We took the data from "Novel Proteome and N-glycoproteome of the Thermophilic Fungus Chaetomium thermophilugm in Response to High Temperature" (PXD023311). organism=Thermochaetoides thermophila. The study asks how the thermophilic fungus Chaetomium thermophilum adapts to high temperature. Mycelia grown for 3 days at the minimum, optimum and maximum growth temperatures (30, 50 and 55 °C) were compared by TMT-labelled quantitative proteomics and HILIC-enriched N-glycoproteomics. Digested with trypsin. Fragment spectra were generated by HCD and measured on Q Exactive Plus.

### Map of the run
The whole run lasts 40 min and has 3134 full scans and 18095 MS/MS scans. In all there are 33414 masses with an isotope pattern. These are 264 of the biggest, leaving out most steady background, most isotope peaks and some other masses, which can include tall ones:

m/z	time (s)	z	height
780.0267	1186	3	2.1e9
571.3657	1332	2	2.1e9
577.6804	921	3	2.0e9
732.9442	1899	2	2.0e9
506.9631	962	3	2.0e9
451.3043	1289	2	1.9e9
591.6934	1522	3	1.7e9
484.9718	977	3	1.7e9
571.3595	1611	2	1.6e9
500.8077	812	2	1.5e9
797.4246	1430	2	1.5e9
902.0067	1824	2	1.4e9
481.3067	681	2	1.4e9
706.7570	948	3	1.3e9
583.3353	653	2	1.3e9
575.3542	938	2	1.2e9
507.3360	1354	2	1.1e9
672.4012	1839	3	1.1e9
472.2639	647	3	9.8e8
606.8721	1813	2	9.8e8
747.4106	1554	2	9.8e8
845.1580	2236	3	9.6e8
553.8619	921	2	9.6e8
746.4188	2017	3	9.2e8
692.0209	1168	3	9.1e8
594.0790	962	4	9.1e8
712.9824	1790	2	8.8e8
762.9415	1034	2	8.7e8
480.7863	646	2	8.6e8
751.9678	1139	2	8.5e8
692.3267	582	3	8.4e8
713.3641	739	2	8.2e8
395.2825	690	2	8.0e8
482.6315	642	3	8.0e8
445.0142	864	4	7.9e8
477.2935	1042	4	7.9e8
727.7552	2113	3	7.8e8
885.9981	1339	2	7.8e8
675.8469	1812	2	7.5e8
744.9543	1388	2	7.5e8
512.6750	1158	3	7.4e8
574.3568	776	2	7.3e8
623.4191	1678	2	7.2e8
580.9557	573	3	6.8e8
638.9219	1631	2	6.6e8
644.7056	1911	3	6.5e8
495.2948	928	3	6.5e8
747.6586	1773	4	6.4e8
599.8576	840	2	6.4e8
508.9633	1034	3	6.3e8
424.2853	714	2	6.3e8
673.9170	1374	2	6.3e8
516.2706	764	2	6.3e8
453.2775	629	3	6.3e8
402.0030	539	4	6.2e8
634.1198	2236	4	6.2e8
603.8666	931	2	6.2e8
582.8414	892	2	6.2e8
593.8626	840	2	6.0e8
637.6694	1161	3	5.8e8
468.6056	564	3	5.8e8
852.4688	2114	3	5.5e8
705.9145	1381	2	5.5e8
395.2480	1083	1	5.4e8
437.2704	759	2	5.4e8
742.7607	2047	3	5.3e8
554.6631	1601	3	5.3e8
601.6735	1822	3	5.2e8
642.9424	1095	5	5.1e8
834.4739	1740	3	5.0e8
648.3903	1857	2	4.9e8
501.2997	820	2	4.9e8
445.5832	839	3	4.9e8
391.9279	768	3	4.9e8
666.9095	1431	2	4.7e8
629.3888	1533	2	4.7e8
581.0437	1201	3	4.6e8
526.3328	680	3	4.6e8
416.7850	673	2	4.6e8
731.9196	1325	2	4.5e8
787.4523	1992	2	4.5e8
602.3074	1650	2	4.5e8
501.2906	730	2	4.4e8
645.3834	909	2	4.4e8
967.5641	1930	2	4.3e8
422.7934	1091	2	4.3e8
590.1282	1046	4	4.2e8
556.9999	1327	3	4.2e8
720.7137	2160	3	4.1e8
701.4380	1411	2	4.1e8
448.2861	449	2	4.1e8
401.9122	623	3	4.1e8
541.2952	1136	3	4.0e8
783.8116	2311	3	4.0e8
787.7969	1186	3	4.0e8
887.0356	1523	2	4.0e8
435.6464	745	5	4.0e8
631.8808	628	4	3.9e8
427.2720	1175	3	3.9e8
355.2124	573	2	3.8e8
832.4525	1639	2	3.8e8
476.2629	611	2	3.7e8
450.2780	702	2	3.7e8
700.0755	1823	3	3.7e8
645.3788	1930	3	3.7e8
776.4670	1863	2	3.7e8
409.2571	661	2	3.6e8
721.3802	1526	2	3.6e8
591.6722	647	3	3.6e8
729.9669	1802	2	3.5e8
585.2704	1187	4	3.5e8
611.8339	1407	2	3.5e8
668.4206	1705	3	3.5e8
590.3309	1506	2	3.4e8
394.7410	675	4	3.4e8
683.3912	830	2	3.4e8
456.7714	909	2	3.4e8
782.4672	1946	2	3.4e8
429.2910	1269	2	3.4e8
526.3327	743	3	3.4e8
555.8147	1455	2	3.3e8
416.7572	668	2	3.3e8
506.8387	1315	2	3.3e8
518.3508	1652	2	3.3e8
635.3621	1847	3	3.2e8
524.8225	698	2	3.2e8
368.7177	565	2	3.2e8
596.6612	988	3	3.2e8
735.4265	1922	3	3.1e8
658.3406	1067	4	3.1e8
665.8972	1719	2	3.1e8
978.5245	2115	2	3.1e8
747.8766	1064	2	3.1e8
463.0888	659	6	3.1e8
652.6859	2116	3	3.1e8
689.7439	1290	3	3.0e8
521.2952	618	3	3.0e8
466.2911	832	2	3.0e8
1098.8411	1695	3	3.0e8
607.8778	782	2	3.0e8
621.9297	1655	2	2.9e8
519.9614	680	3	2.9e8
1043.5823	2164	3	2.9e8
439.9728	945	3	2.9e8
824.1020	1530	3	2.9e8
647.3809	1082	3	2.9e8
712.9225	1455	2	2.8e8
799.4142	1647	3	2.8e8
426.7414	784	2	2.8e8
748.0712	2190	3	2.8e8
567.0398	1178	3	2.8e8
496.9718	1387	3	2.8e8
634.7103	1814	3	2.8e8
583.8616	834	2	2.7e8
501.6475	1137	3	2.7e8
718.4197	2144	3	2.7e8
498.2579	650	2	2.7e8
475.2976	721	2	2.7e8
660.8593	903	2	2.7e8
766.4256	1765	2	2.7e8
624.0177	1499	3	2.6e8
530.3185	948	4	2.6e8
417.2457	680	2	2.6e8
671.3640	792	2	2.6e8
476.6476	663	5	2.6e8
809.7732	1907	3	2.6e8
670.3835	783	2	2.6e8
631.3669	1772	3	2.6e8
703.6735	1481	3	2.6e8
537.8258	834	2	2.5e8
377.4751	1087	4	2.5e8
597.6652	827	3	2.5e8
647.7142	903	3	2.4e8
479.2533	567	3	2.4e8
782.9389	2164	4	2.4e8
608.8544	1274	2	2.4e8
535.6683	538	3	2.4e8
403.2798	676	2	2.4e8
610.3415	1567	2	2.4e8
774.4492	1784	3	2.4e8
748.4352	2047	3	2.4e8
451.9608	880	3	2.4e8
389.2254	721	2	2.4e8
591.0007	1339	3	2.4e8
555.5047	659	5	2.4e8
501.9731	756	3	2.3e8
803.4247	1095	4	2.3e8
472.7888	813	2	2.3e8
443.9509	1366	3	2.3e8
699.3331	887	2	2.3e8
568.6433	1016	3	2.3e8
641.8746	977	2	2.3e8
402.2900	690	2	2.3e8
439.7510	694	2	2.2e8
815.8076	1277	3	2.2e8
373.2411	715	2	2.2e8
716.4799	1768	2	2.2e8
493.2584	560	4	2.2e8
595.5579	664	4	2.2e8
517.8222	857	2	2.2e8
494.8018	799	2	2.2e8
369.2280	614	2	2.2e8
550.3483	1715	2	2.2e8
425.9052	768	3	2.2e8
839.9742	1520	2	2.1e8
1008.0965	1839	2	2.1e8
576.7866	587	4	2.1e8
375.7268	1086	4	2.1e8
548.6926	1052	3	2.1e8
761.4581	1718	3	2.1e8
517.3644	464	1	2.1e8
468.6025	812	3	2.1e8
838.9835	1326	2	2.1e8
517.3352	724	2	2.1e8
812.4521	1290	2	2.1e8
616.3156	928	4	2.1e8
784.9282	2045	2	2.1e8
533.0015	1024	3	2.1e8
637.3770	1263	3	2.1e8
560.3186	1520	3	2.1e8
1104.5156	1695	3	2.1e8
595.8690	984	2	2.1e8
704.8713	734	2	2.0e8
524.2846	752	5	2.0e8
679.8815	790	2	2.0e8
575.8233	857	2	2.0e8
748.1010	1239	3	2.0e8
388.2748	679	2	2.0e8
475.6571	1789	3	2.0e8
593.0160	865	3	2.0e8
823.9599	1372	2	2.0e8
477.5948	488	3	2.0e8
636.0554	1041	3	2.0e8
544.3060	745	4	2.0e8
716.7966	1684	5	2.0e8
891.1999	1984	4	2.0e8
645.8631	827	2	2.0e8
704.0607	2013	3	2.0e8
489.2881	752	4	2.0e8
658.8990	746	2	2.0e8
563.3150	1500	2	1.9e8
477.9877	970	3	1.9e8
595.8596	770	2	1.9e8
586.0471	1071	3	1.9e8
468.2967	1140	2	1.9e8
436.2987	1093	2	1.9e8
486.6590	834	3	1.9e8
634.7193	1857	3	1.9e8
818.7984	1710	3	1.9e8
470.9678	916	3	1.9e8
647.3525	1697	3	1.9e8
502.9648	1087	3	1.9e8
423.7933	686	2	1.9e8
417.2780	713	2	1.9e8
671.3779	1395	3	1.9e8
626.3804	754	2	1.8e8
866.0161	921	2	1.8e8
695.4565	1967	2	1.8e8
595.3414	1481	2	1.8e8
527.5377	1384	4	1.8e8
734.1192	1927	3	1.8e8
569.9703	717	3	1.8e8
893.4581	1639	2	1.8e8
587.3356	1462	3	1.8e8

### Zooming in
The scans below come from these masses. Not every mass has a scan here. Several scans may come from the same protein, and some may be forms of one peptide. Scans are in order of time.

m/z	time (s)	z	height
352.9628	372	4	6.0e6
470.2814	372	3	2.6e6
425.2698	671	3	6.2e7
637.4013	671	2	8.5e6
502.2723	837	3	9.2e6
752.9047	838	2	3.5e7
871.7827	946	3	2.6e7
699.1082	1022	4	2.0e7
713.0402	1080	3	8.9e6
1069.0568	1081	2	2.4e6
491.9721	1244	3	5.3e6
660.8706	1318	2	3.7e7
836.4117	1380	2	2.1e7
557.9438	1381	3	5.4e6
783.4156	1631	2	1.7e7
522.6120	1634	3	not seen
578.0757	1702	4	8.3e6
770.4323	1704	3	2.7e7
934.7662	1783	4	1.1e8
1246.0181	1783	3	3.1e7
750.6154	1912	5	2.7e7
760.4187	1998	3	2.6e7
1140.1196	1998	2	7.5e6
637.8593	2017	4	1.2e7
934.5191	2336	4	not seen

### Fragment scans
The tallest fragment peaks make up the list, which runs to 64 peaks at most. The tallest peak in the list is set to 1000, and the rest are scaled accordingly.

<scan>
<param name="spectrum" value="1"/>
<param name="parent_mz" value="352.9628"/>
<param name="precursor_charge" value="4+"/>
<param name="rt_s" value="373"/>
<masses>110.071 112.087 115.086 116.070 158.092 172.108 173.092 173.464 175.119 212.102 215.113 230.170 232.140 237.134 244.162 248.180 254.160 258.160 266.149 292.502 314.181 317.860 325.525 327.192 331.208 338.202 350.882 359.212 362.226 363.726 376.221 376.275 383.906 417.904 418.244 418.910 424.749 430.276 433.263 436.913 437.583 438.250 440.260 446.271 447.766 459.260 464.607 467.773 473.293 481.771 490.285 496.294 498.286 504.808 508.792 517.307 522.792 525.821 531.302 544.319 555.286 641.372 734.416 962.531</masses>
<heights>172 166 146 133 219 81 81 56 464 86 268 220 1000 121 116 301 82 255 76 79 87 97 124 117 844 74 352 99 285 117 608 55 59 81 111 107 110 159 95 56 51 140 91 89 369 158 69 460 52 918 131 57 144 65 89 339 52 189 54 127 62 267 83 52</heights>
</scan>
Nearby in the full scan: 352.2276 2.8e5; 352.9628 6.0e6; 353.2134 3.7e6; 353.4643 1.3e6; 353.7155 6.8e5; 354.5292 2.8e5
Fragment assignments:
175.12 → y1 +R
232.14 → y2 +G
331.21 → y3 +V
430.28 → y4 +V
544.32 → y5 +N
641.37 → y6 +P
447.77 → y8^2+ +PR
525.82 → y9^2+ +R
350.88 → y9^3+
359.21 → b1 +[TMT6plex]-E
258.16 → b2^2+ +R
433.26 → b5^2+ +PRP
490.29 → b6^2+ +N
327.19 → b6^3+
158.09 → y1-17
215.11 → y2-17
314.18 → y3-17
517.31 → y9-17^2+
498.29 → b2-17
376.22 → b4-17^2+
424.75 → b5-17^2+
962.53 → b6-17
481.77 → b6-17^2+
531.30 → b7-17^2+
212.10 → int(PN)
254.16 → int(RP)
112.09 → imm R-17
230.17 → cleaved tag
Proposed sequence: [TMT6plex]-ERPRPNVVGR (very high, 99%)

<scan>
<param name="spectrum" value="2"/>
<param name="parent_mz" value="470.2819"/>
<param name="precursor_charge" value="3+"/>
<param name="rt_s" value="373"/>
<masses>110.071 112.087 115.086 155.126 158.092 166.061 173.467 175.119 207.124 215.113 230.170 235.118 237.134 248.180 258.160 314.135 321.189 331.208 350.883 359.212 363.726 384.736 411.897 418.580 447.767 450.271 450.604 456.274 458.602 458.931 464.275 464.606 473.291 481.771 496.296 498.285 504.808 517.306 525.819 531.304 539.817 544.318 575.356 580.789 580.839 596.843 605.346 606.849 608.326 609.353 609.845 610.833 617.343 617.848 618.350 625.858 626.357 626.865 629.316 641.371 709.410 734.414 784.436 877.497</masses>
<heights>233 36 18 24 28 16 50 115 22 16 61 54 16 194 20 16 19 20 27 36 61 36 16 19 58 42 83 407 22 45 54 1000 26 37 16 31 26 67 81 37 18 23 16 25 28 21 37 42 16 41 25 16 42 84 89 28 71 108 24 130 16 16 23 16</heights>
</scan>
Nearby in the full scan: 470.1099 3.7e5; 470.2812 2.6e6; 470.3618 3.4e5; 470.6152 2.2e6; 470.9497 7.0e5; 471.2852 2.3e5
Same neutral mass as scan 1, in a different charge state and at about the same time. Recurring here: that scan's b1, b2^2+, y1, y3, y5, y6, y8^2+ and y9^2+.
Fragment assignments:
175.12 → y1 +R
331.21 → y3 +VG
544.32 → y5 +NV
641.37 → y6 +P
321.19 → y6^2+
447.77 → y8^2+ +PR
525.82 → y9^2+ +R
359.21 → b1 +[TMT6plex]-E
258.16 → b2^2+ +R
384.74 → b4^2+ +PR
539.82 → b7^2+ +PNV
158.09 → y1-17
215.11 → y2-17
877.50 → y8-17
517.31 → y9-17^2+
498.29 → b2-17
481.77 → b6-17^2+
531.30 → b7-17^2+
580.84 → b8-17^2+
609.35 → b9-17^2+
464.28 → prec-18^3+
464.61 → prec-17^3+
112.09 → imm R-17
230.17 → cleaved tag
Proposed sequence: [TMT6plex]-ERPRPNVVGR (very high, 99%)

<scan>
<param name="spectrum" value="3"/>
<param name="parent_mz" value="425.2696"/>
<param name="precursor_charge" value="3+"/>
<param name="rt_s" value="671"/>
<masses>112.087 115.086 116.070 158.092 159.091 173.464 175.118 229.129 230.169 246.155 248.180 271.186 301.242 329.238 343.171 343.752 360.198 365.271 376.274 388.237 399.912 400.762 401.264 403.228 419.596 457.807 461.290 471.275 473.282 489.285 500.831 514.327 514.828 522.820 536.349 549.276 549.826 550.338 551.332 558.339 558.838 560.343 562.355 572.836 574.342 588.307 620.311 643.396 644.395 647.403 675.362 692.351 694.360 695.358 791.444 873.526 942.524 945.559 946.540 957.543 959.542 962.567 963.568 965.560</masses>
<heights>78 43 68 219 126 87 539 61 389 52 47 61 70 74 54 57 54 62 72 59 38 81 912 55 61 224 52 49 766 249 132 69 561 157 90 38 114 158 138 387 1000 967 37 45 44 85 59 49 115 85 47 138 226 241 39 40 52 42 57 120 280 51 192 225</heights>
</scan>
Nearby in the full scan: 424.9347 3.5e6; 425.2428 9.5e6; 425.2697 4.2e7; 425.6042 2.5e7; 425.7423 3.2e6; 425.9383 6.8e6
Fragment assignments:
175.12 → y1 +R
246.16 → y2 +A
360.20 → y3 +N
473.28 → y4 +L
588.31 → y5 +D
945.56 → y6 +K[TMT6plex]
329.24 → b1 +[TMT6plex]-V
343.75 → b2^2+ +K[TMT6plex]
401.26 → b3^2+ +D
457.81 → b4^2+ +L
514.83 → b5^2+ +N
158.09 → y1-17
229.13 → y2-17
343.17 → y3-17
301.24 → a1
419.60 → prec-17^3+
112.09 → imm R-17
230.17 → cleaved tag
Proposed sequence: [TMT6plex]-VK[TMT6plex]DLNAR (very high, 99%)

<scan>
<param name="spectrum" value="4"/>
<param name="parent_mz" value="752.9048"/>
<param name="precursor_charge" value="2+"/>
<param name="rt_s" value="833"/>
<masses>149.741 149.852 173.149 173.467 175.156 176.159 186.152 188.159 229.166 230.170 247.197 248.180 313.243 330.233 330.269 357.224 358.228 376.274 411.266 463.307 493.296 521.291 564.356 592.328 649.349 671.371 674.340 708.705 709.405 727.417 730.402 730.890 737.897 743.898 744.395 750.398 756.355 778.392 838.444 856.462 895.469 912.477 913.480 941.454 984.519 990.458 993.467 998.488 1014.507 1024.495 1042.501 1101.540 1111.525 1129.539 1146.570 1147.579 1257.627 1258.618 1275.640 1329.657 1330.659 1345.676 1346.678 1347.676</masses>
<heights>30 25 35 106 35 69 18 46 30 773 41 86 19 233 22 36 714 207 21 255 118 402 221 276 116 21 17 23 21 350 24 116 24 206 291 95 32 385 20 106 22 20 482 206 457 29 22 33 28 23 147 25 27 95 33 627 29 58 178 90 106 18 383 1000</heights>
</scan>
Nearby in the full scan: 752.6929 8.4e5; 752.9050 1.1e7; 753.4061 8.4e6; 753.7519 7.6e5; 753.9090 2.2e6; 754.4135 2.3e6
Fragment assignments:
376.27 → y1 +K[TMT6plex]
463.31 → y2 +S
564.36 → y3 +T
727.42 → y4 +Y
856.46 → y5 +E
913.48 → y6 +G
984.52 → y7 +A
1147.58 → y8 +Y
358.23 → b1 +[TMT6plex]-Q
521.29 → b2 +Y
592.33 → b3 +A
649.35 → b4 +G
778.39 → b5 +E
941.45 → b6 +Y
1042.50 → b7 +T
1129.54 → b8 +S
709.41 → y4-18
838.44 → y5-18
895.47 → y6-18
1024.50 → b7-18
1111.53 → b8-18
330.23 → a1
493.30 → a2
750.40 → a5
1014.51 → a7
1101.54 → a8
743.90 → prec-18^2+
744.40 → prec-17^2+
230.17 → cleaved tag
Proposed sequence: [TMT6plex]-QYAGEYTSK[TMT6plex] (very high, 99%)

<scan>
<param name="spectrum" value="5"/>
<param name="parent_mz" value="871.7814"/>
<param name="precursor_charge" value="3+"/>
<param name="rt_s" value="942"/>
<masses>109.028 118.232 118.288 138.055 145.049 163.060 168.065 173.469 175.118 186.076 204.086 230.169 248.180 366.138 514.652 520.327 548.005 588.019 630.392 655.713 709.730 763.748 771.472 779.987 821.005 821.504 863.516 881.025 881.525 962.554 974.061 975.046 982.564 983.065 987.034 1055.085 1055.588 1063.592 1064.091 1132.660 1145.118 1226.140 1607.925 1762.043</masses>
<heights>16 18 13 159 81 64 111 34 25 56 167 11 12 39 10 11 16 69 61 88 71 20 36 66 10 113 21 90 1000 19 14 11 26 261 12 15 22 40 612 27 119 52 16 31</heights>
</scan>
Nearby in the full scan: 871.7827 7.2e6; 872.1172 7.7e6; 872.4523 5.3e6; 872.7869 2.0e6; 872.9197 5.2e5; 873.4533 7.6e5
Fragment assignments:
175.12 → y1 +R
630.39 → y6
138.06 → oxonium HexNAc fragment
168.07 → oxonium HexNAc-2H2O
186.08 → oxonium HexNAc-H2O
204.09 → oxonium HexNAc
366.14 → oxonium HexHexNAc
520.33 → Y0^3+
588.02 → Y1^3+
655.71 → Y2^3+
709.73 → Y3^3+
763.75 → Y4^3+
779.99 → Y0^2+
881.53 → Y1^2+
983.07 → Y2^2+
1064.09 → Y3^2+
1145.12 → Y4^2+
1226.14 → Y5^2+
1762.04 → Y1
230.17 → cleaved tag
Proposed sequence: [TMT6plex]-K[TMT6plex]LN[Glycan:HexNAc2Hex4]DTLAAVR (high, 90%)

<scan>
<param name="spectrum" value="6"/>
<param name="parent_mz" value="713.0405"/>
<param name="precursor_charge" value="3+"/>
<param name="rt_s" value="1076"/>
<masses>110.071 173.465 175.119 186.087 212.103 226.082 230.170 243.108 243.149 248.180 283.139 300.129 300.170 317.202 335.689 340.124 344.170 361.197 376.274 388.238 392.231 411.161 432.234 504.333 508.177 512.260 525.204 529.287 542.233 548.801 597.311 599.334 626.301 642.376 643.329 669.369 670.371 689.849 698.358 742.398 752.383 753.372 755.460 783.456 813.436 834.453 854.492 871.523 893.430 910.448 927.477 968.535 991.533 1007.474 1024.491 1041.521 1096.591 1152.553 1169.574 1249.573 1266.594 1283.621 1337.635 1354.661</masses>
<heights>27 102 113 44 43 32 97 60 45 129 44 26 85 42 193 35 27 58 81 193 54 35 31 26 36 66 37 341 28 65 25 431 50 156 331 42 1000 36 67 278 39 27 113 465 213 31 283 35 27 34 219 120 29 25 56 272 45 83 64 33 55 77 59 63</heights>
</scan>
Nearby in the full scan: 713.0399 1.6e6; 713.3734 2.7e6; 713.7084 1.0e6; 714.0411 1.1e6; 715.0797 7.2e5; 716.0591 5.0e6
Fragment assignments:
175.12 → y1 +R
361.20 → y2 +W
432.23 → y3 +A
529.29 → y4 +P
643.33 → y5 +N
742.40 → y6 +V
813.44 → y7 +A
927.48 → y8 +N
1041.52 → y9 +N
1169.57 → y10 +Q
1283.62 → y11 +N
1354.66 → y12 +A
317.20 → b1 +[TMT6plex]-S
388.24 → b2 +A
599.33 → b4 +PN
670.37 → b5 +A
783.46 → b6 +I
854.49 → b7 +A
968.54 → b8 +N
1096.59 → b9 +Q
344.17 → y2-17
512.26 → y4-17
626.30 → y5-17
910.45 → y8-17
1024.49 → y9-17
1152.55 → y10-17
1266.59 → y11-17
1337.64 → y12-17
642.38 → a5
755.46 → a6
186.09 → int(NA)
212.10 → int(PN)
243.11 → int(NQ)
283.14 → int(APN)
300.13 → int(NNA)
230.17 → cleaved tag
Proposed sequence: [TMT6plex]-SAPNAIANQNNAVNPAWR (very high, 99%)

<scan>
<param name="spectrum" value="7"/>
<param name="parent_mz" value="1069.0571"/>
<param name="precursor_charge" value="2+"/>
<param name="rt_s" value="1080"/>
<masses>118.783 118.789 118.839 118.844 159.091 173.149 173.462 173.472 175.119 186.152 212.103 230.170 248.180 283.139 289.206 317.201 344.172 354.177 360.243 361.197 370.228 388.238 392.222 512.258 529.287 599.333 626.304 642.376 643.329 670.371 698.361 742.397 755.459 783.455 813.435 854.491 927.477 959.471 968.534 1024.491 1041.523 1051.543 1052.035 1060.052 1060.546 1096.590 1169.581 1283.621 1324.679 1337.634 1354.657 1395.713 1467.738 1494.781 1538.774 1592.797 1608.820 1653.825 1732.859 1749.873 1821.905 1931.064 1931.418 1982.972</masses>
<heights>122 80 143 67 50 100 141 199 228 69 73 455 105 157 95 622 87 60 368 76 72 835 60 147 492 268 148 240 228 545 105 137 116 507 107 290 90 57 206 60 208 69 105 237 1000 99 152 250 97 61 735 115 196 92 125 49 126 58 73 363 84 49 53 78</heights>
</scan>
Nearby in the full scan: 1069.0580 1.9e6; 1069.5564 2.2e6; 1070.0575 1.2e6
Same neutral mass as scan 6, in a different charge state and at about the same time. Recurring here: scan 6's y5, y6, y7, y8, y9, y10, y11 and y12.
Fragment assignments:
175.12 → y1 +R
361.20 → y2 +W
529.29 → y4 +PA
643.33 → y5 +N
742.40 → y6 +V
813.44 → y7 +A
927.48 → y8 +N
1041.52 → y9 +N
1169.58 → y10 +Q
1283.62 → y11 +N
1354.66 → y12 +A
1467.74 → y13 +I
1538.77 → y14 +A
1749.87 → y16 +PN
317.20 → b1 +[TMT6plex]-S
388.24 → b2 +A
599.33 → b4 +PN
670.37 → b5 +A
783.46 → b6 +I
854.49 → b7 +A
968.53 → b8 +N
1096.59 → b9 +Q
1324.68 → b11 +NN
1395.71 → b12 +A
1494.78 → b13 +V
1608.82 → b14 +N
344.17 → y2-17
512.26 → y4-17
626.30 → y5-17
1024.49 → y9-17
1337.63 → y12-17
1732.86 → y16-17
370.23 → b2-18
289.21 → a1
360.24 → a2
642.38 → a5
755.46 → a6
1060.05 → prec-18^2+
1060.55 → prec-17^2+
212.10 → int(PN)
283.14 → int(APN)
354.18 → int(APNA)
159.09 → imm W
230.17 → cleaved tag
Proposed sequence: [TMT6plex]-SAPNAIANQNNAVNPAWR (very high, 99%)

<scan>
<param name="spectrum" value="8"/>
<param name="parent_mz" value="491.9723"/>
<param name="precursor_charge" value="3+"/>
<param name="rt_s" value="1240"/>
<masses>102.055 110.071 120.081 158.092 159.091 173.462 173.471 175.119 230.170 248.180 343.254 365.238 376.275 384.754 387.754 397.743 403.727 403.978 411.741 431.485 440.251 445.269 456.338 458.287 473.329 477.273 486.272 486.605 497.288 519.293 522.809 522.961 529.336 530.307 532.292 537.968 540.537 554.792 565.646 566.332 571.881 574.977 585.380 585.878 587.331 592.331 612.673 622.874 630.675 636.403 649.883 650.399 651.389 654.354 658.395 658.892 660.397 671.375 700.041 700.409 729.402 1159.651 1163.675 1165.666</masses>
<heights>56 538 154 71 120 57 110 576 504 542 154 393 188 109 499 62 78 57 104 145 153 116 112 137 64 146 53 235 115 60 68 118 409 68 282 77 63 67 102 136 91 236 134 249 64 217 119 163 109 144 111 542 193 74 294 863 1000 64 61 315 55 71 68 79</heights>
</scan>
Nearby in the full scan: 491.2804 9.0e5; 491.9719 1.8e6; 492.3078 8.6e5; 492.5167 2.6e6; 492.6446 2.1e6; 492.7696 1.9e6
Fragment assignments:
175.12 → y1 +R
387.75 → y4^2+ +K[TMT6plex]LE
445.27 → y5^2+ +D
566.33 → y7^2+ +LE
343.25 → b1 +[TMT6plex]-L
456.34 → b2 +L
585.38 → b3 +E
700.41 → b4 +D
529.34 → b5^2+ +K[TMT6plex]
585.88 → b6^2+ +L
650.40 → b7^2+ +E
158.09 → y1-17
102.06 → imm E
230.17 → cleaved tag
Proposed sequence: [TMT6plex]-LLEDK[TMT6plex]LER (very high, 99%)

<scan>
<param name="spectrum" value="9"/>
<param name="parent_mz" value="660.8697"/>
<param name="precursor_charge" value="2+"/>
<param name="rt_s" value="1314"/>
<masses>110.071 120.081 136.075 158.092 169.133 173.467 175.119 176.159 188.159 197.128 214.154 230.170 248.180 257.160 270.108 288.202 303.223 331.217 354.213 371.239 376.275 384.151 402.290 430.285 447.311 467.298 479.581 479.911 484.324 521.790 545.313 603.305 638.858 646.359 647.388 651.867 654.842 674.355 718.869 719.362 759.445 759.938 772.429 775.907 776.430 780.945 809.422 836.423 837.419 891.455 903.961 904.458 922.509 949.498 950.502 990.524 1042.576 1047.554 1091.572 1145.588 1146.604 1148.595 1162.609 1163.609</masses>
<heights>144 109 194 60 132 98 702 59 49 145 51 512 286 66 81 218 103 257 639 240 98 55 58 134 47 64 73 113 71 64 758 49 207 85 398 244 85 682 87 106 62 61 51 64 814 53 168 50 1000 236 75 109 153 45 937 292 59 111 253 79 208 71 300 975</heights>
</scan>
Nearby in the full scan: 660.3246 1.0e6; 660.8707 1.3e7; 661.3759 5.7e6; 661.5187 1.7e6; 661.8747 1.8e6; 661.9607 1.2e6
Fragment assignments:
175.12 → y1 +R
371.24 → y3 +PV
484.32 → y4 +L
647.39 → y5 +Y
776.43 → y6 +E
891.46 → y7 +D
990.52 → y8 +V
331.22 → b1 +[TMT6plex]-T
430.29 → b2 +V
545.31 → b3 +D
674.36 → b4 +E
837.42 → b5 +Y
950.50 → b6 +L
1047.55 → b7 +P
158.09 → y1-17
257.16 → y2-17
354.21 → y3-17
467.30 → y4-17
303.22 → a1
402.29 → a2
646.36 → a4
809.42 → a5
922.51 → a6
651.87 → prec-18^2+
169.13 → int(PV-28)
197.13 → int(PV)
136.08 → imm Y
230.17 → cleaved tag
Proposed sequence: [TMT6plex]-TVDEYLPVR (very high, 99%)

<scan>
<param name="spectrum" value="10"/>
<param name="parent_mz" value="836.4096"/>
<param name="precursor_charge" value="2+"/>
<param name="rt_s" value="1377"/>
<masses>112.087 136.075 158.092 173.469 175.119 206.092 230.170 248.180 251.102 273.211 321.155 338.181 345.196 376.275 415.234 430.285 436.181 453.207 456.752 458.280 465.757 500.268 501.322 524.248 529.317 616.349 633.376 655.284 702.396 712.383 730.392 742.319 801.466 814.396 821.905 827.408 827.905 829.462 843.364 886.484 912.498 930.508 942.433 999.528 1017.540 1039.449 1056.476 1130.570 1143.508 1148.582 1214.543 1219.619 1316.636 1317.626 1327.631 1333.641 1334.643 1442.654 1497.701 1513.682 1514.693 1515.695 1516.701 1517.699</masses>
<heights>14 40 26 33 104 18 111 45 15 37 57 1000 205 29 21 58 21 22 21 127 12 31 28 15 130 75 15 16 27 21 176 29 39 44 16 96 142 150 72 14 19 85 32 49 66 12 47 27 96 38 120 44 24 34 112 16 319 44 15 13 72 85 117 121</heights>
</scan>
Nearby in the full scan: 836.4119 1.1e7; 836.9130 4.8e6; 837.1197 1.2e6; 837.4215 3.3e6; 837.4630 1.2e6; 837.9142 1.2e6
Fragment assignments:
175.12 → y1 +R
338.18 → y2 +Y
453.21 → y3 +D
524.25 → y4 +A
655.28 → y5 +M
742.32 → y6 +S
843.36 → y7 +T
942.43 → y8 +V
1056.48 → y9 +N
1143.51 → y10 +S
1214.54 → y11 +A
1327.63 → y12 +L
345.20 → b1 +[TMT6plex]-D
458.28 → b2 +L
529.32 → b3 +A
616.35 → b4 +S
730.39 → b5 +N
829.46 → b6 +V
930.51 → b7 +T
1017.54 → b8 +S
1148.58 → b9 +M
1219.62 → b10 +A
1334.64 → b11 +D
1497.70 → b12 +Y
158.09 → y1-17
321.16 → y2-17
436.18 → y3-17
1039.45 → y9-17
712.38 → b5-18
912.50 → b7-18
999.53 → b8-18
1130.57 → b9-18
1316.64 → b11-18
1317.63 → b11-17
430.29 → a2
501.32 → a3
702.40 → a5
801.47 → a6
827.41 → prec-18^2+
827.91 → prec-17^2+
112.09 → imm R-17
136.08 → imm Y
230.17 → cleaved tag
Proposed sequence: [TMT6plex]-DLASNVTSMADYR (very high, 99%)

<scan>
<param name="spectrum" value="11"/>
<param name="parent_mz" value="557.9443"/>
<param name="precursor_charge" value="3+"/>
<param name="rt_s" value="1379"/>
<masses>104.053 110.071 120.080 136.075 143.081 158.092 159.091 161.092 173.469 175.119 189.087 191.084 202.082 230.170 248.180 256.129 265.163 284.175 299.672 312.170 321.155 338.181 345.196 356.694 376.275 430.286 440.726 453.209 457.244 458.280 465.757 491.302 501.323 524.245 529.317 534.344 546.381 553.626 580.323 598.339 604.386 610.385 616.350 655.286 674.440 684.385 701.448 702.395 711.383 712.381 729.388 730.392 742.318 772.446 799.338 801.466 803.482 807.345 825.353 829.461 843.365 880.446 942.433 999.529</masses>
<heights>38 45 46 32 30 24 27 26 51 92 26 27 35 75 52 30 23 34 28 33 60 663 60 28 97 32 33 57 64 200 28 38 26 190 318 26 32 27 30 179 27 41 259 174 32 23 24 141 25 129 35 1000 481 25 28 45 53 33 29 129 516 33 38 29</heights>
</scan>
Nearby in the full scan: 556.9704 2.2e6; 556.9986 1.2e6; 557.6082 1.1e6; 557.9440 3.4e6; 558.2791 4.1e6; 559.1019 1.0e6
Same neutral mass as scan 10, at another charge and at about the same time. Shared peaks include scan 10's y1, y2, y3, y4, y5, y6, y7 and y8.
Fragment assignments:
175.12 → y1 +R
338.18 → y2 +Y
453.21 → y3 +D
524.25 → y4 +A
655.29 → y5 +M
742.32 → y6 +S
843.37 → y7 +T
942.43 → y8 +V
345.20 → b1 +[TMT6plex]-D
458.28 → b2 +L
529.32 → b3 +A
616.35 → b4 +S
730.39 → b5 +N
829.46 → b6 +V
158.09 → y1-17
321.16 → y2-17
825.35 → y7-18
598.34 → b4-18
712.38 → b5-18
999.53 → b8-18
430.29 → a2
501.32 → a3
702.40 → a5
801.47 → a6
161.09 → int(TS-28)
189.09 → int(TS)
202.08 → int(SN)
104.05 → imm M
136.08 → imm Y
230.17 → cleaved tag
Proposed sequence: [TMT6plex]-DLASNVTSMADYR (very high, 99%)

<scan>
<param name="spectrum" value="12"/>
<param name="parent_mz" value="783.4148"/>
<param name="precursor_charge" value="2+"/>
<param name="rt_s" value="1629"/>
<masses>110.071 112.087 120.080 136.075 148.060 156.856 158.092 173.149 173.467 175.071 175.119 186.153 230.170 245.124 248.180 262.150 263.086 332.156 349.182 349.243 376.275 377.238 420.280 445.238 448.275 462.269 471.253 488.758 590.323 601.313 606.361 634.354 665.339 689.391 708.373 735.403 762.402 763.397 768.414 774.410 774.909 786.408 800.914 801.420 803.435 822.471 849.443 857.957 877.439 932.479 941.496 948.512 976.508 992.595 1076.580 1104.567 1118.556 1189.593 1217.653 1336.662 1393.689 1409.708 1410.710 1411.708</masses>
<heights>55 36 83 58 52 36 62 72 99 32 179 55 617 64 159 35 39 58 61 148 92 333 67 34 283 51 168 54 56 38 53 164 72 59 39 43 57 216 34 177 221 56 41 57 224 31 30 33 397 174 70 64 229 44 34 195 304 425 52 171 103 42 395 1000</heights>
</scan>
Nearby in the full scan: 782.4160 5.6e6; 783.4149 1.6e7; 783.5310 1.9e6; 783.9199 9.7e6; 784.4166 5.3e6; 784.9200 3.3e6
Fragment assignments:
175.12 → y1 +R
262.15 → y2 +S
349.18 → y3 +S
462.27 → y4 +L
590.32 → y5 +Q
689.39 → y6 +V
803.44 → y7 +N
932.48 → y8 +E
1118.56 → y9 +W
1189.59 → y10 +A
377.24 → b1 +[TMT6plex]-F
448.28 → b2 +A
634.35 → b3 +W
763.40 → b4 +E
877.44 → b5 +N
976.51 → b6 +V
1104.57 → b7 +Q
1217.65 → b8 +L
158.09 → y1-17
245.12 → y2-17
332.16 → y3-17
445.24 → y4-17
786.41 → y7-17
349.24 → a1
420.28 → a2
606.36 → a3
735.40 → a4
849.44 → a5
948.51 → a6
774.41 → prec-18^2+
774.91 → prec-17^2+
175.07 → int(SS)
112.09 → imm R-17
120.08 → imm F
230.17 → cleaved tag
Proposed sequence: [TMT6plex]-FAWENVQLSSR (very high, 99%)

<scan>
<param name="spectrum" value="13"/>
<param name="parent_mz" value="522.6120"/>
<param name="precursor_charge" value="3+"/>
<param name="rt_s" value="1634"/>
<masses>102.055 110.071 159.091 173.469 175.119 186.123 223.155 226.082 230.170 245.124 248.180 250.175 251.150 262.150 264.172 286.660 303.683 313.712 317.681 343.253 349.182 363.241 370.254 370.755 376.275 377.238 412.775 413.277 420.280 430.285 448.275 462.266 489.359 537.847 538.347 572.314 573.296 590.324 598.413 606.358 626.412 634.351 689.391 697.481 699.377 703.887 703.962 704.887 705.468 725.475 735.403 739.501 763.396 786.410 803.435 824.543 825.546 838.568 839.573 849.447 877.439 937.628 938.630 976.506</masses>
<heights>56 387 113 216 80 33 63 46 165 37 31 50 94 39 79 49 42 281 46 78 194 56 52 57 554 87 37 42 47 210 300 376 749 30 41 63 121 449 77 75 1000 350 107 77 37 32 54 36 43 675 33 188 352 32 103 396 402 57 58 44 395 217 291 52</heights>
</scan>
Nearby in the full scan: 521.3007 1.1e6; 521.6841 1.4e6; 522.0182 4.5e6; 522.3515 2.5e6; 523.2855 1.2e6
Same neutral mass as scan 12, at another charge and at about the same time. Shared peaks include scan 12's b6, y1, y2, y3, y4, y5, y6 and y7.
Fragment assignments:
175.12 → y1 +R
262.15 → y2 +S
349.18 → y3 +S
462.27 → y4 +L
590.32 → y5 +Q
689.39 → y6 +V
803.44 → y7 +N
377.24 → b1 +[TMT6plex]-F
448.28 → b2 +A
634.35 → b3 +W
763.40 → b4 +E
877.44 → b5 +N
976.51 → b6 +V
245.12 → y2-17
572.31 → y5-18
573.30 → y5-17
286.66 → y5-18^2+
786.41 → y7-17
420.28 → a2
606.36 → a3
735.40 → a4
849.45 → a5
102.06 → imm E
159.09 → imm W
230.17 → cleaved tag
Proposed sequence: [TMT6plex]-FAWENVQLSSR (very high, 99%)
Apparently also in the isolation window: [TMT6plex]-LSPVVVLHLK[TMT6plex], charge 3, m/z 521.68; its peaks: y1 376.28, b2 430.29, y2 489.36, b5 725.48, y4 739.50, b6 824.54, y5 838.57, b7 937.63

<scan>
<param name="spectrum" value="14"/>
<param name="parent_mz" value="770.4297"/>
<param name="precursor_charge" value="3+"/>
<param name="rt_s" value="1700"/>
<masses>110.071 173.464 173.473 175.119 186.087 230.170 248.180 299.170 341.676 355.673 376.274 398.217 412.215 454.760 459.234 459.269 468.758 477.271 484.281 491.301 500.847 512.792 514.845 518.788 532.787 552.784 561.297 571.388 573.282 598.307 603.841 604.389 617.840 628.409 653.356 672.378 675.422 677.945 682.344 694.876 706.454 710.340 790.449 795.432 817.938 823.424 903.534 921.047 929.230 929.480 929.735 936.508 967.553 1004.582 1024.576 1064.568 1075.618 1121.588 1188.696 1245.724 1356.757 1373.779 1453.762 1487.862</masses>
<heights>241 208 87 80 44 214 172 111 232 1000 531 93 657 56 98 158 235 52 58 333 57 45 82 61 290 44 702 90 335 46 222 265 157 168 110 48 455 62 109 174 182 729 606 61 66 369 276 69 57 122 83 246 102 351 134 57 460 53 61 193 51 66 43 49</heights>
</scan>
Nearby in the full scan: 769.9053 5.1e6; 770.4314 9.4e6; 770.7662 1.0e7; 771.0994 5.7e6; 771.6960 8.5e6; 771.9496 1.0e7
Fragment assignments:
376.27 → y1 +K[TMT6plex]
491.30 → y2 +D
604.39 → y3 +L
675.42 → y4 +A
790.45 → y5 +D
903.53 → y6 +L
1004.58 → y7 +T
1075.62 → y8 +A
1188.70 → y9 +I
1245.72 → y10 +G
1373.78 → y11 +Q
573.28 → b3 +[TMT6plex]-NDN
710.34 → b4 +H
355.67 → b4^2+
823.42 → b5 +I
412.22 → b5^2+
936.51 → b6 +I
468.76 → b6^2+
1064.57 → b7 +Q
532.79 → b7^2+
1121.59 → b8 +G
561.30 → b8^2+
617.84 → b9^2+ +I
653.36 → b10^2+ +A
817.94 → b13^2+ +TLD
1356.76 → y11-17
552.78 → b8-17^2+
694.88 → b11-18^2+
682.34 → a4
795.43 → a5
186.09 → int(QG)
299.17 → int(IQG)
110.07 → imm H
230.17 → cleaved tag
Proposed sequence: [TMT6plex]-NDNHIIQGIATLDALDK[TMT6plex] (very high, 99%)

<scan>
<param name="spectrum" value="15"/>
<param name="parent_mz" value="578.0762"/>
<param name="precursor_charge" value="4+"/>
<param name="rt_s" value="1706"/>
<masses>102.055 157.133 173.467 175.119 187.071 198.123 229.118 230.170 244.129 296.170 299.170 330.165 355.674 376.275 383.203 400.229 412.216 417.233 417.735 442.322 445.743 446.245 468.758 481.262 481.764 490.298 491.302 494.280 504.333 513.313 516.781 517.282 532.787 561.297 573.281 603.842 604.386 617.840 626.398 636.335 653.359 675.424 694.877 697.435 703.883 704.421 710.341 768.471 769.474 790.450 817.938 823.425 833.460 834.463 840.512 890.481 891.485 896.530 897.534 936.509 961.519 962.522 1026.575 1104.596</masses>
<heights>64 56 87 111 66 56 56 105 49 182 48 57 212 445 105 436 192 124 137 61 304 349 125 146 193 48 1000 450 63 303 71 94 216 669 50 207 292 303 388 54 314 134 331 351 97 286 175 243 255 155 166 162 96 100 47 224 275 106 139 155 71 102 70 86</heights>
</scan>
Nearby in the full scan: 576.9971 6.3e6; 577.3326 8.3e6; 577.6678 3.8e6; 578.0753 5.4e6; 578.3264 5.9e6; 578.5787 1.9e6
The same neutral mass as scan 14, in a different charge state and at about the same time. The peaks in common include scan 14's b9^2+, b10^2+, b13^2+, y1, y2, y3, y4 and y5.
Fragment assignments:
376.28 → y1 +K[TMT6plex]
491.30 → y2 +D
604.39 → y3 +L
675.42 → y4 +A
790.45 → y5 +D
573.28 → b3 +[TMT6plex]-NDN
710.34 → b4 +H
355.67 → b4^2+
823.43 → b5 +I
412.22 → b5^2+
936.51 → b6 +I
468.76 → b6^2+
532.79 → b7^2+ +Q
561.30 → b8^2+ +G
617.84 → b9^2+ +I
653.36 → b10^2+ +A
703.88 → b11^2+ +T
817.94 → b13^2+ +LD
494.28 → y7-17^2+
694.88 → b11-18^2+
187.07 → int(DA)
229.12 → int(LD)
299.17 → int(IQG)
330.17 → int(TLD)
230.17 → cleaved tag
Proposed sequence: [TMT6plex]-NDNHIIQGIATLDALDK[TMT6plex] (very high, 99%)
Apparently also in the isolation window: [TMT6plex]-TYPLEGAAALLPQR, charge 3, m/z 577.00; its peaks: y1 175.12, y3 400.23, y4 513.31, y5 626.40, y6 697.44, b4 704.42, y7 768.47, b5 833.46, b6 890.48, y9 896.53, b7 961.52

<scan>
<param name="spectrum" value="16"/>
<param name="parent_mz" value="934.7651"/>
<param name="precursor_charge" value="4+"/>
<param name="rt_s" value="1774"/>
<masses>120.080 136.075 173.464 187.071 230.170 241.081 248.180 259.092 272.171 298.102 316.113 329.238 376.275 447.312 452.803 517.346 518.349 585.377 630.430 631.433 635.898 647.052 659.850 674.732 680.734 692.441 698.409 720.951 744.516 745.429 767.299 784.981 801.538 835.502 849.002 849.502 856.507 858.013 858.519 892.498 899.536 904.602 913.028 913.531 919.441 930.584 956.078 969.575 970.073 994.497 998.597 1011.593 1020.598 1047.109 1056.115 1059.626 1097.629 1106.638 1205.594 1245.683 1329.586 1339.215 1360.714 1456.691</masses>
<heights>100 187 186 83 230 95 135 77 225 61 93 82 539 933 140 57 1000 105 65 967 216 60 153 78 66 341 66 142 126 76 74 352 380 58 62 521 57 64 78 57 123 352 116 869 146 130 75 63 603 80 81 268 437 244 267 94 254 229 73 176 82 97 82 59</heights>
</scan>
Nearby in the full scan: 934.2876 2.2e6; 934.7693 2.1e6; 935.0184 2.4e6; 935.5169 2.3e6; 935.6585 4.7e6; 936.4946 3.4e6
Fragment assignments:
376.28 → y1 +K[TMT6plex]
447.31 → y2 +A
518.35 → y3 +A
631.43 → y4 +L
744.52 → y5 +I
801.54 → y6 +G
930.58 → y7 +E
1059.63 → y8 +E
1245.68 → y10 +GE
1360.71 → y11 +D
329.24 → b1 +[TMT6plex]-V
904.60 → b4 +AFK[TMT6plex]
452.80 → b4^2+
585.38 → b7^2+ +PPA
635.90 → b8^2+ +T
692.44 → b9^2+ +I
720.95 → b10^2+ +G
784.98 → b11^2+ +Q
849.50 → b12^2+ +E
913.53 → b13^2+ +Q
970.07 → b14^2+ +L
1020.60 → b15^2+ +T
1056.12 → b16^2+ +A
1106.64 → b17^2+ +T
1011.59 → b15-18^2+
1047.11 → b16-18^2+
1097.63 → b17-18^2+
187.07 → int(GE)
241.08 → int(EE-18)
259.09 → int(EE)
298.10 → int(GEE-18)
316.11 → int(GEE)
120.08 → imm F
136.08 → imm Y
230.17 → cleaved tag
Proposed sequence: [TMT6plex]-VAFK[TMT6plex]PPATIGQEQLTATYDGEEEGILAAK[TMT6plex] at M+1 (very high, 99%)

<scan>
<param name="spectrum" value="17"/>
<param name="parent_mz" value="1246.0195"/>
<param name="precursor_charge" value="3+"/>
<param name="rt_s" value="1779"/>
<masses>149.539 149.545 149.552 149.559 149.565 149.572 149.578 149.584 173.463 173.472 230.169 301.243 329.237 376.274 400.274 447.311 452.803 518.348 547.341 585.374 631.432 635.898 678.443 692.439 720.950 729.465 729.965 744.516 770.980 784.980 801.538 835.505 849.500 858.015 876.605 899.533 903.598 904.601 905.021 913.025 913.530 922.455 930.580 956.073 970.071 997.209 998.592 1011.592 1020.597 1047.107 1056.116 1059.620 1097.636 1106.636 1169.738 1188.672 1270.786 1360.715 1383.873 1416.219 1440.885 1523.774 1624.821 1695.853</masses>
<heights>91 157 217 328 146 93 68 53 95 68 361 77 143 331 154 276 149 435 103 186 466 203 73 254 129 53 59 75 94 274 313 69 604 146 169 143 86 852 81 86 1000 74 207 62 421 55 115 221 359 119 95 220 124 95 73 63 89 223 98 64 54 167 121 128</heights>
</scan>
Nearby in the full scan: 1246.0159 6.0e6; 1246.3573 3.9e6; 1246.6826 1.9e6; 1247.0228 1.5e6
Fragment assignments:
376.27 → y1 +K[TMT6plex]
447.31 → y2 +A
518.35 → y3 +A
631.43 → y4 +L
744.52 → y5 +I
801.54 → y6 +G
930.58 → y7 +E
1059.62 → y8 +E
1188.67 → y9 +E
1360.72 → y11 +DG
1523.77 → y12 +Y
1624.82 → y13 +T
1695.85 → y14 +A
1416.22 → y25^2+
329.24 → b1 +[TMT6plex]-V
400.27 → b2 +A
547.34 → b3 +F
904.60 → b4 +K[TMT6plex]
452.80 → b4^2+
1169.74 → b7 +PPA
585.37 → b7^2+
1270.79 → b8 +T
635.90 → b8^2+
1383.87 → b9 +I
692.44 → b9^2+
1440.89 → b10 +G
720.95 → b10^2+
784.98 → b11^2+ +Q
849.50 → b12^2+ +E
913.53 → b13^2+ +Q
970.07 → b14^2+ +L
1020.60 → b15^2+ +T
1056.12 → b16^2+ +A
1106.64 → b17^2+ +T
905.02 → b13-17^2+
1011.59 → b15-18^2+
1047.11 → b16-18^2+
1097.64 → b17-18^2+
301.24 → a1
876.61 → a4
230.17 → cleaved tag
Proposed sequence: [TMT6plex]-VAFK[TMT6plex]PPATIGQEQLTATYDGEEEGILAAK[TMT6plex] at M+1 (very high, 99%)

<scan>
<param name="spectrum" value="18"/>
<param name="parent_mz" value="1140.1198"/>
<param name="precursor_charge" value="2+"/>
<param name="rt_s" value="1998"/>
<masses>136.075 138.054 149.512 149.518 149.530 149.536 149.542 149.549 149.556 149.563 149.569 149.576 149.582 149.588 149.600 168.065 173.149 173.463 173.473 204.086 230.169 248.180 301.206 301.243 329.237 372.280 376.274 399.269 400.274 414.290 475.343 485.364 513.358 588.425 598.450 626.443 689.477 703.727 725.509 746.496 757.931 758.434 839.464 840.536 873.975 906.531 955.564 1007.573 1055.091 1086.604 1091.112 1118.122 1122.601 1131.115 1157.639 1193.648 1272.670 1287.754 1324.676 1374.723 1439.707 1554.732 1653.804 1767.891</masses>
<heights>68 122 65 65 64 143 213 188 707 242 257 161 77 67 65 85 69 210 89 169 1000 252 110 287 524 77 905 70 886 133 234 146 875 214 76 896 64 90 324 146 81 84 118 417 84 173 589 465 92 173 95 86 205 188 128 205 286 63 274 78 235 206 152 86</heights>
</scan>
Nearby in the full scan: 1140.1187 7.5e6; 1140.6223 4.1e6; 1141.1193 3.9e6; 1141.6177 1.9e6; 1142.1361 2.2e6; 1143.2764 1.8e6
Fragment assignments:
376.27 → y1 +K[TMT6plex]
475.34 → y2 +V
588.43 → y3 +L
689.48 → y4 +T
746.50 → y5 +G
906.53 → y6 +C[Carbamidomethyl]
1007.57 → y7 +T
1122.60 → y8 +D
1324.68 → y10 +MA
1439.71 → y11 +D
1554.73 → y12 +D
1653.80 → y13 +V
329.24 → b1 +[TMT6plex]-V
400.27 → b2 +A
513.36 → b3 +I
626.44 → b4 +L
725.51 → b5 +V
840.54 → b6 +D
955.56 → b7 +D
1086.60 → b8 +M
1157.64 → b9 +A
1272.67 → b10 +D
301.24 → a1
372.28 → a2
485.36 → a3
598.45 → a4
1131.12 → prec-18^2+
230.17 → cleaved tag
Proposed sequence: [TMT6plex]-VAILVDDMADTC[Carbamidomethyl]GTLVK[TMT6plex] (very high, 99%)

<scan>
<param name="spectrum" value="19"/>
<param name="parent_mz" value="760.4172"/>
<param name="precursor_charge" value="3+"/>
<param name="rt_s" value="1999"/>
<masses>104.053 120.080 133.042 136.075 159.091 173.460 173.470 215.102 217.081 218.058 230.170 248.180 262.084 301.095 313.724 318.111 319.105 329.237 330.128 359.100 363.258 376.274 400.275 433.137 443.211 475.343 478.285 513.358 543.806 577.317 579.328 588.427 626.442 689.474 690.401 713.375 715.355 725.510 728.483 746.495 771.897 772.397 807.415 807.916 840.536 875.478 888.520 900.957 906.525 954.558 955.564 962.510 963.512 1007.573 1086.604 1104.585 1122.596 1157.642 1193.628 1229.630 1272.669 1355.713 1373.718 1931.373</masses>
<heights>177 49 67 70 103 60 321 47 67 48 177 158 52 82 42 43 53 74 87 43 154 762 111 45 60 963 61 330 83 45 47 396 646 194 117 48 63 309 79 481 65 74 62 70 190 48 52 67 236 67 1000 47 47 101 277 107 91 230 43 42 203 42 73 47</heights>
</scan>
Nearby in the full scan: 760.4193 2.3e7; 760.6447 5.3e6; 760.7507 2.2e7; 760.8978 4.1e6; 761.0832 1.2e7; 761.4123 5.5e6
Same neutral mass as scan 18, in a different charge state and at about the same time. The peaks in common include scan 18's y1, y2, y3, y4, y5, y6, y7 and y8.
Fragment assignments:
376.27 → y1 +K[TMT6plex]
475.34 → y2 +V
588.43 → y3 +L
689.47 → y4 +T
746.50 → y5 +G
906.53 → y6 +C[Carbamidomethyl]
1007.57 → y7 +T
1122.60 → y8 +D
1193.63 → y9 +A
329.24 → b1 +[TMT6plex]-V
400.28 → b2 +A
513.36 → b3 +I
626.44 → b4 +L
725.51 → b5 +V
840.54 → b6 +D
955.56 → b7 +D
1086.60 → b8 +M
1157.64 → b9 +A
1272.67 → b10 +D
1373.72 → b11 +T
728.48 → y5-18
888.52 → y6-18
1104.59 → y8-18
1355.71 → b11-18
215.10 → int(VD)
217.08 → int(DT)
218.06 → int(C[Carbamidomethyl]G)
262.08 → int(TC[Carbamidomethyl])
301.10 → int(TC[Carbamidomethyl]G-18)
318.11 → int(DMA)
319.11 → int(TC[Carbamidomethyl]G)
330.13 → int(VDD)
433.14 → int(DDMA)
443.21 → int(LVDD)
104.05 → imm M
133.04 → imm C(cam)
230.17 → cleaved tag
Proposed sequence: [TMT6plex]-VAILVDDMADTC[Carbamidomethyl]GTLVK[TMT6plex] (very high, 99%)

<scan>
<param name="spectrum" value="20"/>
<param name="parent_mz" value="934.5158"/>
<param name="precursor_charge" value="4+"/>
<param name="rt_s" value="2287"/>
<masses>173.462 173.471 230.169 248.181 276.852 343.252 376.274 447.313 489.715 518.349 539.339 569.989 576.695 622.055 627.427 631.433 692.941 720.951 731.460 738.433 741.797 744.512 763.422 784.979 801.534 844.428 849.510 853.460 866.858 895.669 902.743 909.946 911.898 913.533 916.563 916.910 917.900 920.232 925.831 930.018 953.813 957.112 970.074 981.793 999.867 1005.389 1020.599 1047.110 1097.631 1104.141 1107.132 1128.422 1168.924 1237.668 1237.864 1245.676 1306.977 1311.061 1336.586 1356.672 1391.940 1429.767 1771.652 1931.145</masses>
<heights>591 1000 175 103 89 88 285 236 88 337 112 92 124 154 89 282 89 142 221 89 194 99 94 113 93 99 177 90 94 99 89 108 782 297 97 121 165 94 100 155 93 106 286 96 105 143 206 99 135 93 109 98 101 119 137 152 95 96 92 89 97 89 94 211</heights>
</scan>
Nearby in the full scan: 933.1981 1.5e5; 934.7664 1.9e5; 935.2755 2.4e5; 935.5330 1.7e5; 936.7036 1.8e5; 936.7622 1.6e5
Fragment assignments:
376.27 → y1 +K[TMT6plex]
447.31 → y2 +A
518.35 → y3 +A
631.43 → y4 +L
744.51 → y5 +I
801.53 → y6 +G
1245.68 → y10
720.95 → b10^2+
784.98 → b11^2+ +Q
849.51 → b12^2+ +E
913.53 → b13^2+ +Q
970.07 → b14^2+ +L
1020.60 → b15^2+ +T
1047.11 → b16-18^2+
1097.63 → b17-18^2+
930.02 → prec-18^4+
230.17 → cleaved tag
Proposed sequence: [TMT6plex]-VAFK[TMT6plex]PPATIGQEQLTATYDGEEEGILAAK[TMT6plex] (high, 90%)

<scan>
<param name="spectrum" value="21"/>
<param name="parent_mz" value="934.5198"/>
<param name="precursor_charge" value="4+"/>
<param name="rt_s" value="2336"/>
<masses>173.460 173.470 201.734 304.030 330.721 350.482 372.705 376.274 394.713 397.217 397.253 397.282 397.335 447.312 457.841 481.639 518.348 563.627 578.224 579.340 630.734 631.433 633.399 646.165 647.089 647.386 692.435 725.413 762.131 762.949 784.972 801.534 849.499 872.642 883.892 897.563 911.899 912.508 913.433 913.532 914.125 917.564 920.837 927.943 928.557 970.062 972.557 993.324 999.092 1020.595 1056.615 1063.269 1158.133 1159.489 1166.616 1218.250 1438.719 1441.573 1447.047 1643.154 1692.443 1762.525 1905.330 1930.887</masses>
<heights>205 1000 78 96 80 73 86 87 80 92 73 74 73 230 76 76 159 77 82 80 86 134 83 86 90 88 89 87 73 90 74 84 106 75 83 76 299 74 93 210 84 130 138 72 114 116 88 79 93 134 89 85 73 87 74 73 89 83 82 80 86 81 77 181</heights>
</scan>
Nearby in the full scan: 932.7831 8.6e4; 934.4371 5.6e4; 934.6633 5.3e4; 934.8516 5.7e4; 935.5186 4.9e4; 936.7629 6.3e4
Same precursor as scan 20. Shared peaks include that scan's b13^2+, b14^2+, b15^2+, y1, y2, y3, y4 and y6.
Fragment assignments:
376.27 → y1 +K[TMT6plex]
447.31 → y2 +A
518.35 → y3 +A
631.43 → y4 +L
801.53 → y6 +GI
692.44 → b9^2+
784.97 → b11^2+ +GQ
849.50 → b12^2+ +E
913.53 → b13^2+ +Q
970.06 → b14^2+ +L
1020.60 → b15^2+ +T
Proposed sequence: [TMT6plex]-VAFK[TMT6plex]PPATIGQEQLTATYDGEEEGILAAK[TMT6plex] (high, 90%)

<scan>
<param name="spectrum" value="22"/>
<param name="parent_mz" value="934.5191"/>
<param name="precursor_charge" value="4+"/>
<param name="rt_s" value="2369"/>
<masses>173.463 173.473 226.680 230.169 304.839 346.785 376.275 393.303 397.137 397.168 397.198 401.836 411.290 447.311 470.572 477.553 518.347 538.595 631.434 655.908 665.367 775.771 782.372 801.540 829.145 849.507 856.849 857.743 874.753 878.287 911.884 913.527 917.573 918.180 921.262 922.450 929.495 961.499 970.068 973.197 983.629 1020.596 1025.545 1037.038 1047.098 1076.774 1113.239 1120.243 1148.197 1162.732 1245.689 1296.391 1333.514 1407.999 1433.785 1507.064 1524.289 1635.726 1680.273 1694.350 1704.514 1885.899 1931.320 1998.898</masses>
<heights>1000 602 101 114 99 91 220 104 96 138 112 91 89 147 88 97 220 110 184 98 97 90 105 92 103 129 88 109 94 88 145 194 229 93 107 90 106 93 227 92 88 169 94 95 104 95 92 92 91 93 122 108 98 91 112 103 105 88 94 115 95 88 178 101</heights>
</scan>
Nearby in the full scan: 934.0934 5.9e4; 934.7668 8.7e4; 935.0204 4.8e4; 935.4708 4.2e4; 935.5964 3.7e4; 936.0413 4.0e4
Same precursor as scan 21. Shared peaks include scan 21's b13^2+, b14^2+, b15^2+, y1, y2, y3, y4 and y6.
Fragment assignments:
376.28 → y1 +K[TMT6plex]
447.31 → y2 +A
518.35 → y3 +A
631.43 → y4 +L
801.54 → y6 +GI
1245.69 → y10
849.51 → b12^2+
913.53 → b13^2+ +Q
970.07 → b14^2+ +L
1020.60 → b15^2+ +T
983.63 → b5-18
1047.10 → b16-18^2+
230.17 → cleaved tag
Proposed sequence: [TMT6plex]-VAFK[TMT6plex]PPATIGQEQLTATYDGEEEGILAAK[TMT6plex] (high, 90%)

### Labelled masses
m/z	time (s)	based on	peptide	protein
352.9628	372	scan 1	[TMT6plex]-ERPRPNVVGR	ribose-phosphate diphosphokinase (G0S6S9)
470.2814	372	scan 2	[TMT6plex]-ERPRPNVVGR	ribose-phosphate diphosphokinase (G0S6S9)
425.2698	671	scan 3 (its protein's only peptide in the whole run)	[TMT6plex]-VK[TMT6plex]DLNAR	GOLD domain-containing protein (G0S9A5) (rests on one peptide)
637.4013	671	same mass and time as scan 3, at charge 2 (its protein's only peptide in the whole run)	[TMT6plex]-VK[TMT6plex]DLNAR	GOLD domain-containing protein (G0S9A5) (rests on one peptide)
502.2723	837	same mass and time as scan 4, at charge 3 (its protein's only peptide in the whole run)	[TMT6plex]-QYAGEYTSK[TMT6plex]	Reticulon-like protein (G0S8M4) (rests on one peptide)
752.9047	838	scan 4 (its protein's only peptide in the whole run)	[TMT6plex]-QYAGEYTSK[TMT6plex]	Reticulon-like protein (G0S8M4) (rests on one peptide)
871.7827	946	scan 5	[TMT6plex]-K[TMT6plex]LN[Glycan:HexNAc2Hex4]DTLAAVR	Isoamyl alcohol oxidase-like protein (G0SEM1)
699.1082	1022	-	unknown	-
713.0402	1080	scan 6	[TMT6plex]-SAPNAIANQNNAVNPAWR	Isoamyl alcohol oxidase-like protein (G0SEM1)
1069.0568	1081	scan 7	[TMT6plex]-SAPNAIANQNNAVNPAWR	Isoamyl alcohol oxidase-like protein (G0SEM1)
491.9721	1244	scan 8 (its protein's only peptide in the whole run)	[TMT6plex]-LLEDK[TMT6plex]LER	SWI5-dependent HO expression protein 3 (G0SHS9) (rests on one peptide)
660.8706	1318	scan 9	[TMT6plex]-TVDEYLPVR	Chorismate synthase (G0S202)
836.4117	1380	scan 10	[TMT6plex]-DLASNVTSMADYR	Nucleolar protein 56 (G0S2U4)
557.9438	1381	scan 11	[TMT6plex]-DLASNVTSMADYR	Nucleolar protein 56 (G0S2U4)
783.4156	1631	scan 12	[TMT6plex]-FAWENVQLSSR	Isoamyl alcohol oxidase-like protein (G0SEM1)
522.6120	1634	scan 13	[TMT6plex]-FAWENVQLSSR	Isoamyl alcohol oxidase-like protein (G0SEM1)
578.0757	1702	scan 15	[TMT6plex]-NDNHIIQGIATLDALDK[TMT6plex]	Nucleolar protein 56 (G0S2U4)
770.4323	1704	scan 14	[TMT6plex]-NDNHIIQGIATLDALDK[TMT6plex]	Nucleolar protein 56 (G0S2U4)
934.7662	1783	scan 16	[TMT6plex]-VAFK[TMT6plex]PPATIGQEQLTATYDGEEEGILAAK[TMT6plex] at M+1	Chorismate synthase (G0S202)
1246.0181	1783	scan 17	[TMT6plex]-VAFK[TMT6plex]PPATIGQEQLTATYDGEEEGILAAK[TMT6plex] at M+1	Chorismate synthase (G0S202)
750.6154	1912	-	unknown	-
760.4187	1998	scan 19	[TMT6plex]-VAILVDDMADTC[Carbamidomethyl]GTLVK[TMT6plex]	ribose-phosphate diphosphokinase (G0S6S9)
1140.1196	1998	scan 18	[TMT6plex]-VAILVDDMADTC[Carbamidomethyl]GTLVK[TMT6plex]	ribose-phosphate diphosphokinase (G0S6S9)
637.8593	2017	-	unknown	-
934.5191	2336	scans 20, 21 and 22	[TMT6plex]-VAFK[TMT6plex]PPATIGQEQLTATYDGEEEGILAAK[TMT6plex]	Chorismate synthase (G0S202)

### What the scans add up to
- Scans 1, 2, 18 and 19: 2 peptides of ribose-phosphate diphosphokinase (CTHT_0035470, G0S6S9, Chaetomium thermophilum). These scans cover residues 220-229 and 240-256 of its 343 residues.
- Scans 5, 6, 7, 12 and 13: 3 peptides of Isoamyl alcohol oxidase-like protein (CTHT_0064240, G0SEM1, Chaetomium thermophilum). These scans cover residues 37-47, 473-482 and 498-515 of its 627 residues.
- Scans 9, 16, 17, 20, 21 and 22: 2 peptides of Chorismate synthase (CTHT_0015480, G0S202, Chaetomium thermophilum). These scans cover residues 192-200 and 334-362 of its 427 residues.
- Scans 10, 11, 14 and 15: 2 peptides of Nucleolar protein 56 (CTHT_0018510, G0S2U4, Chaetomium thermophilum). These scans cover residues 173-189 and 276-288 of its 523 residues.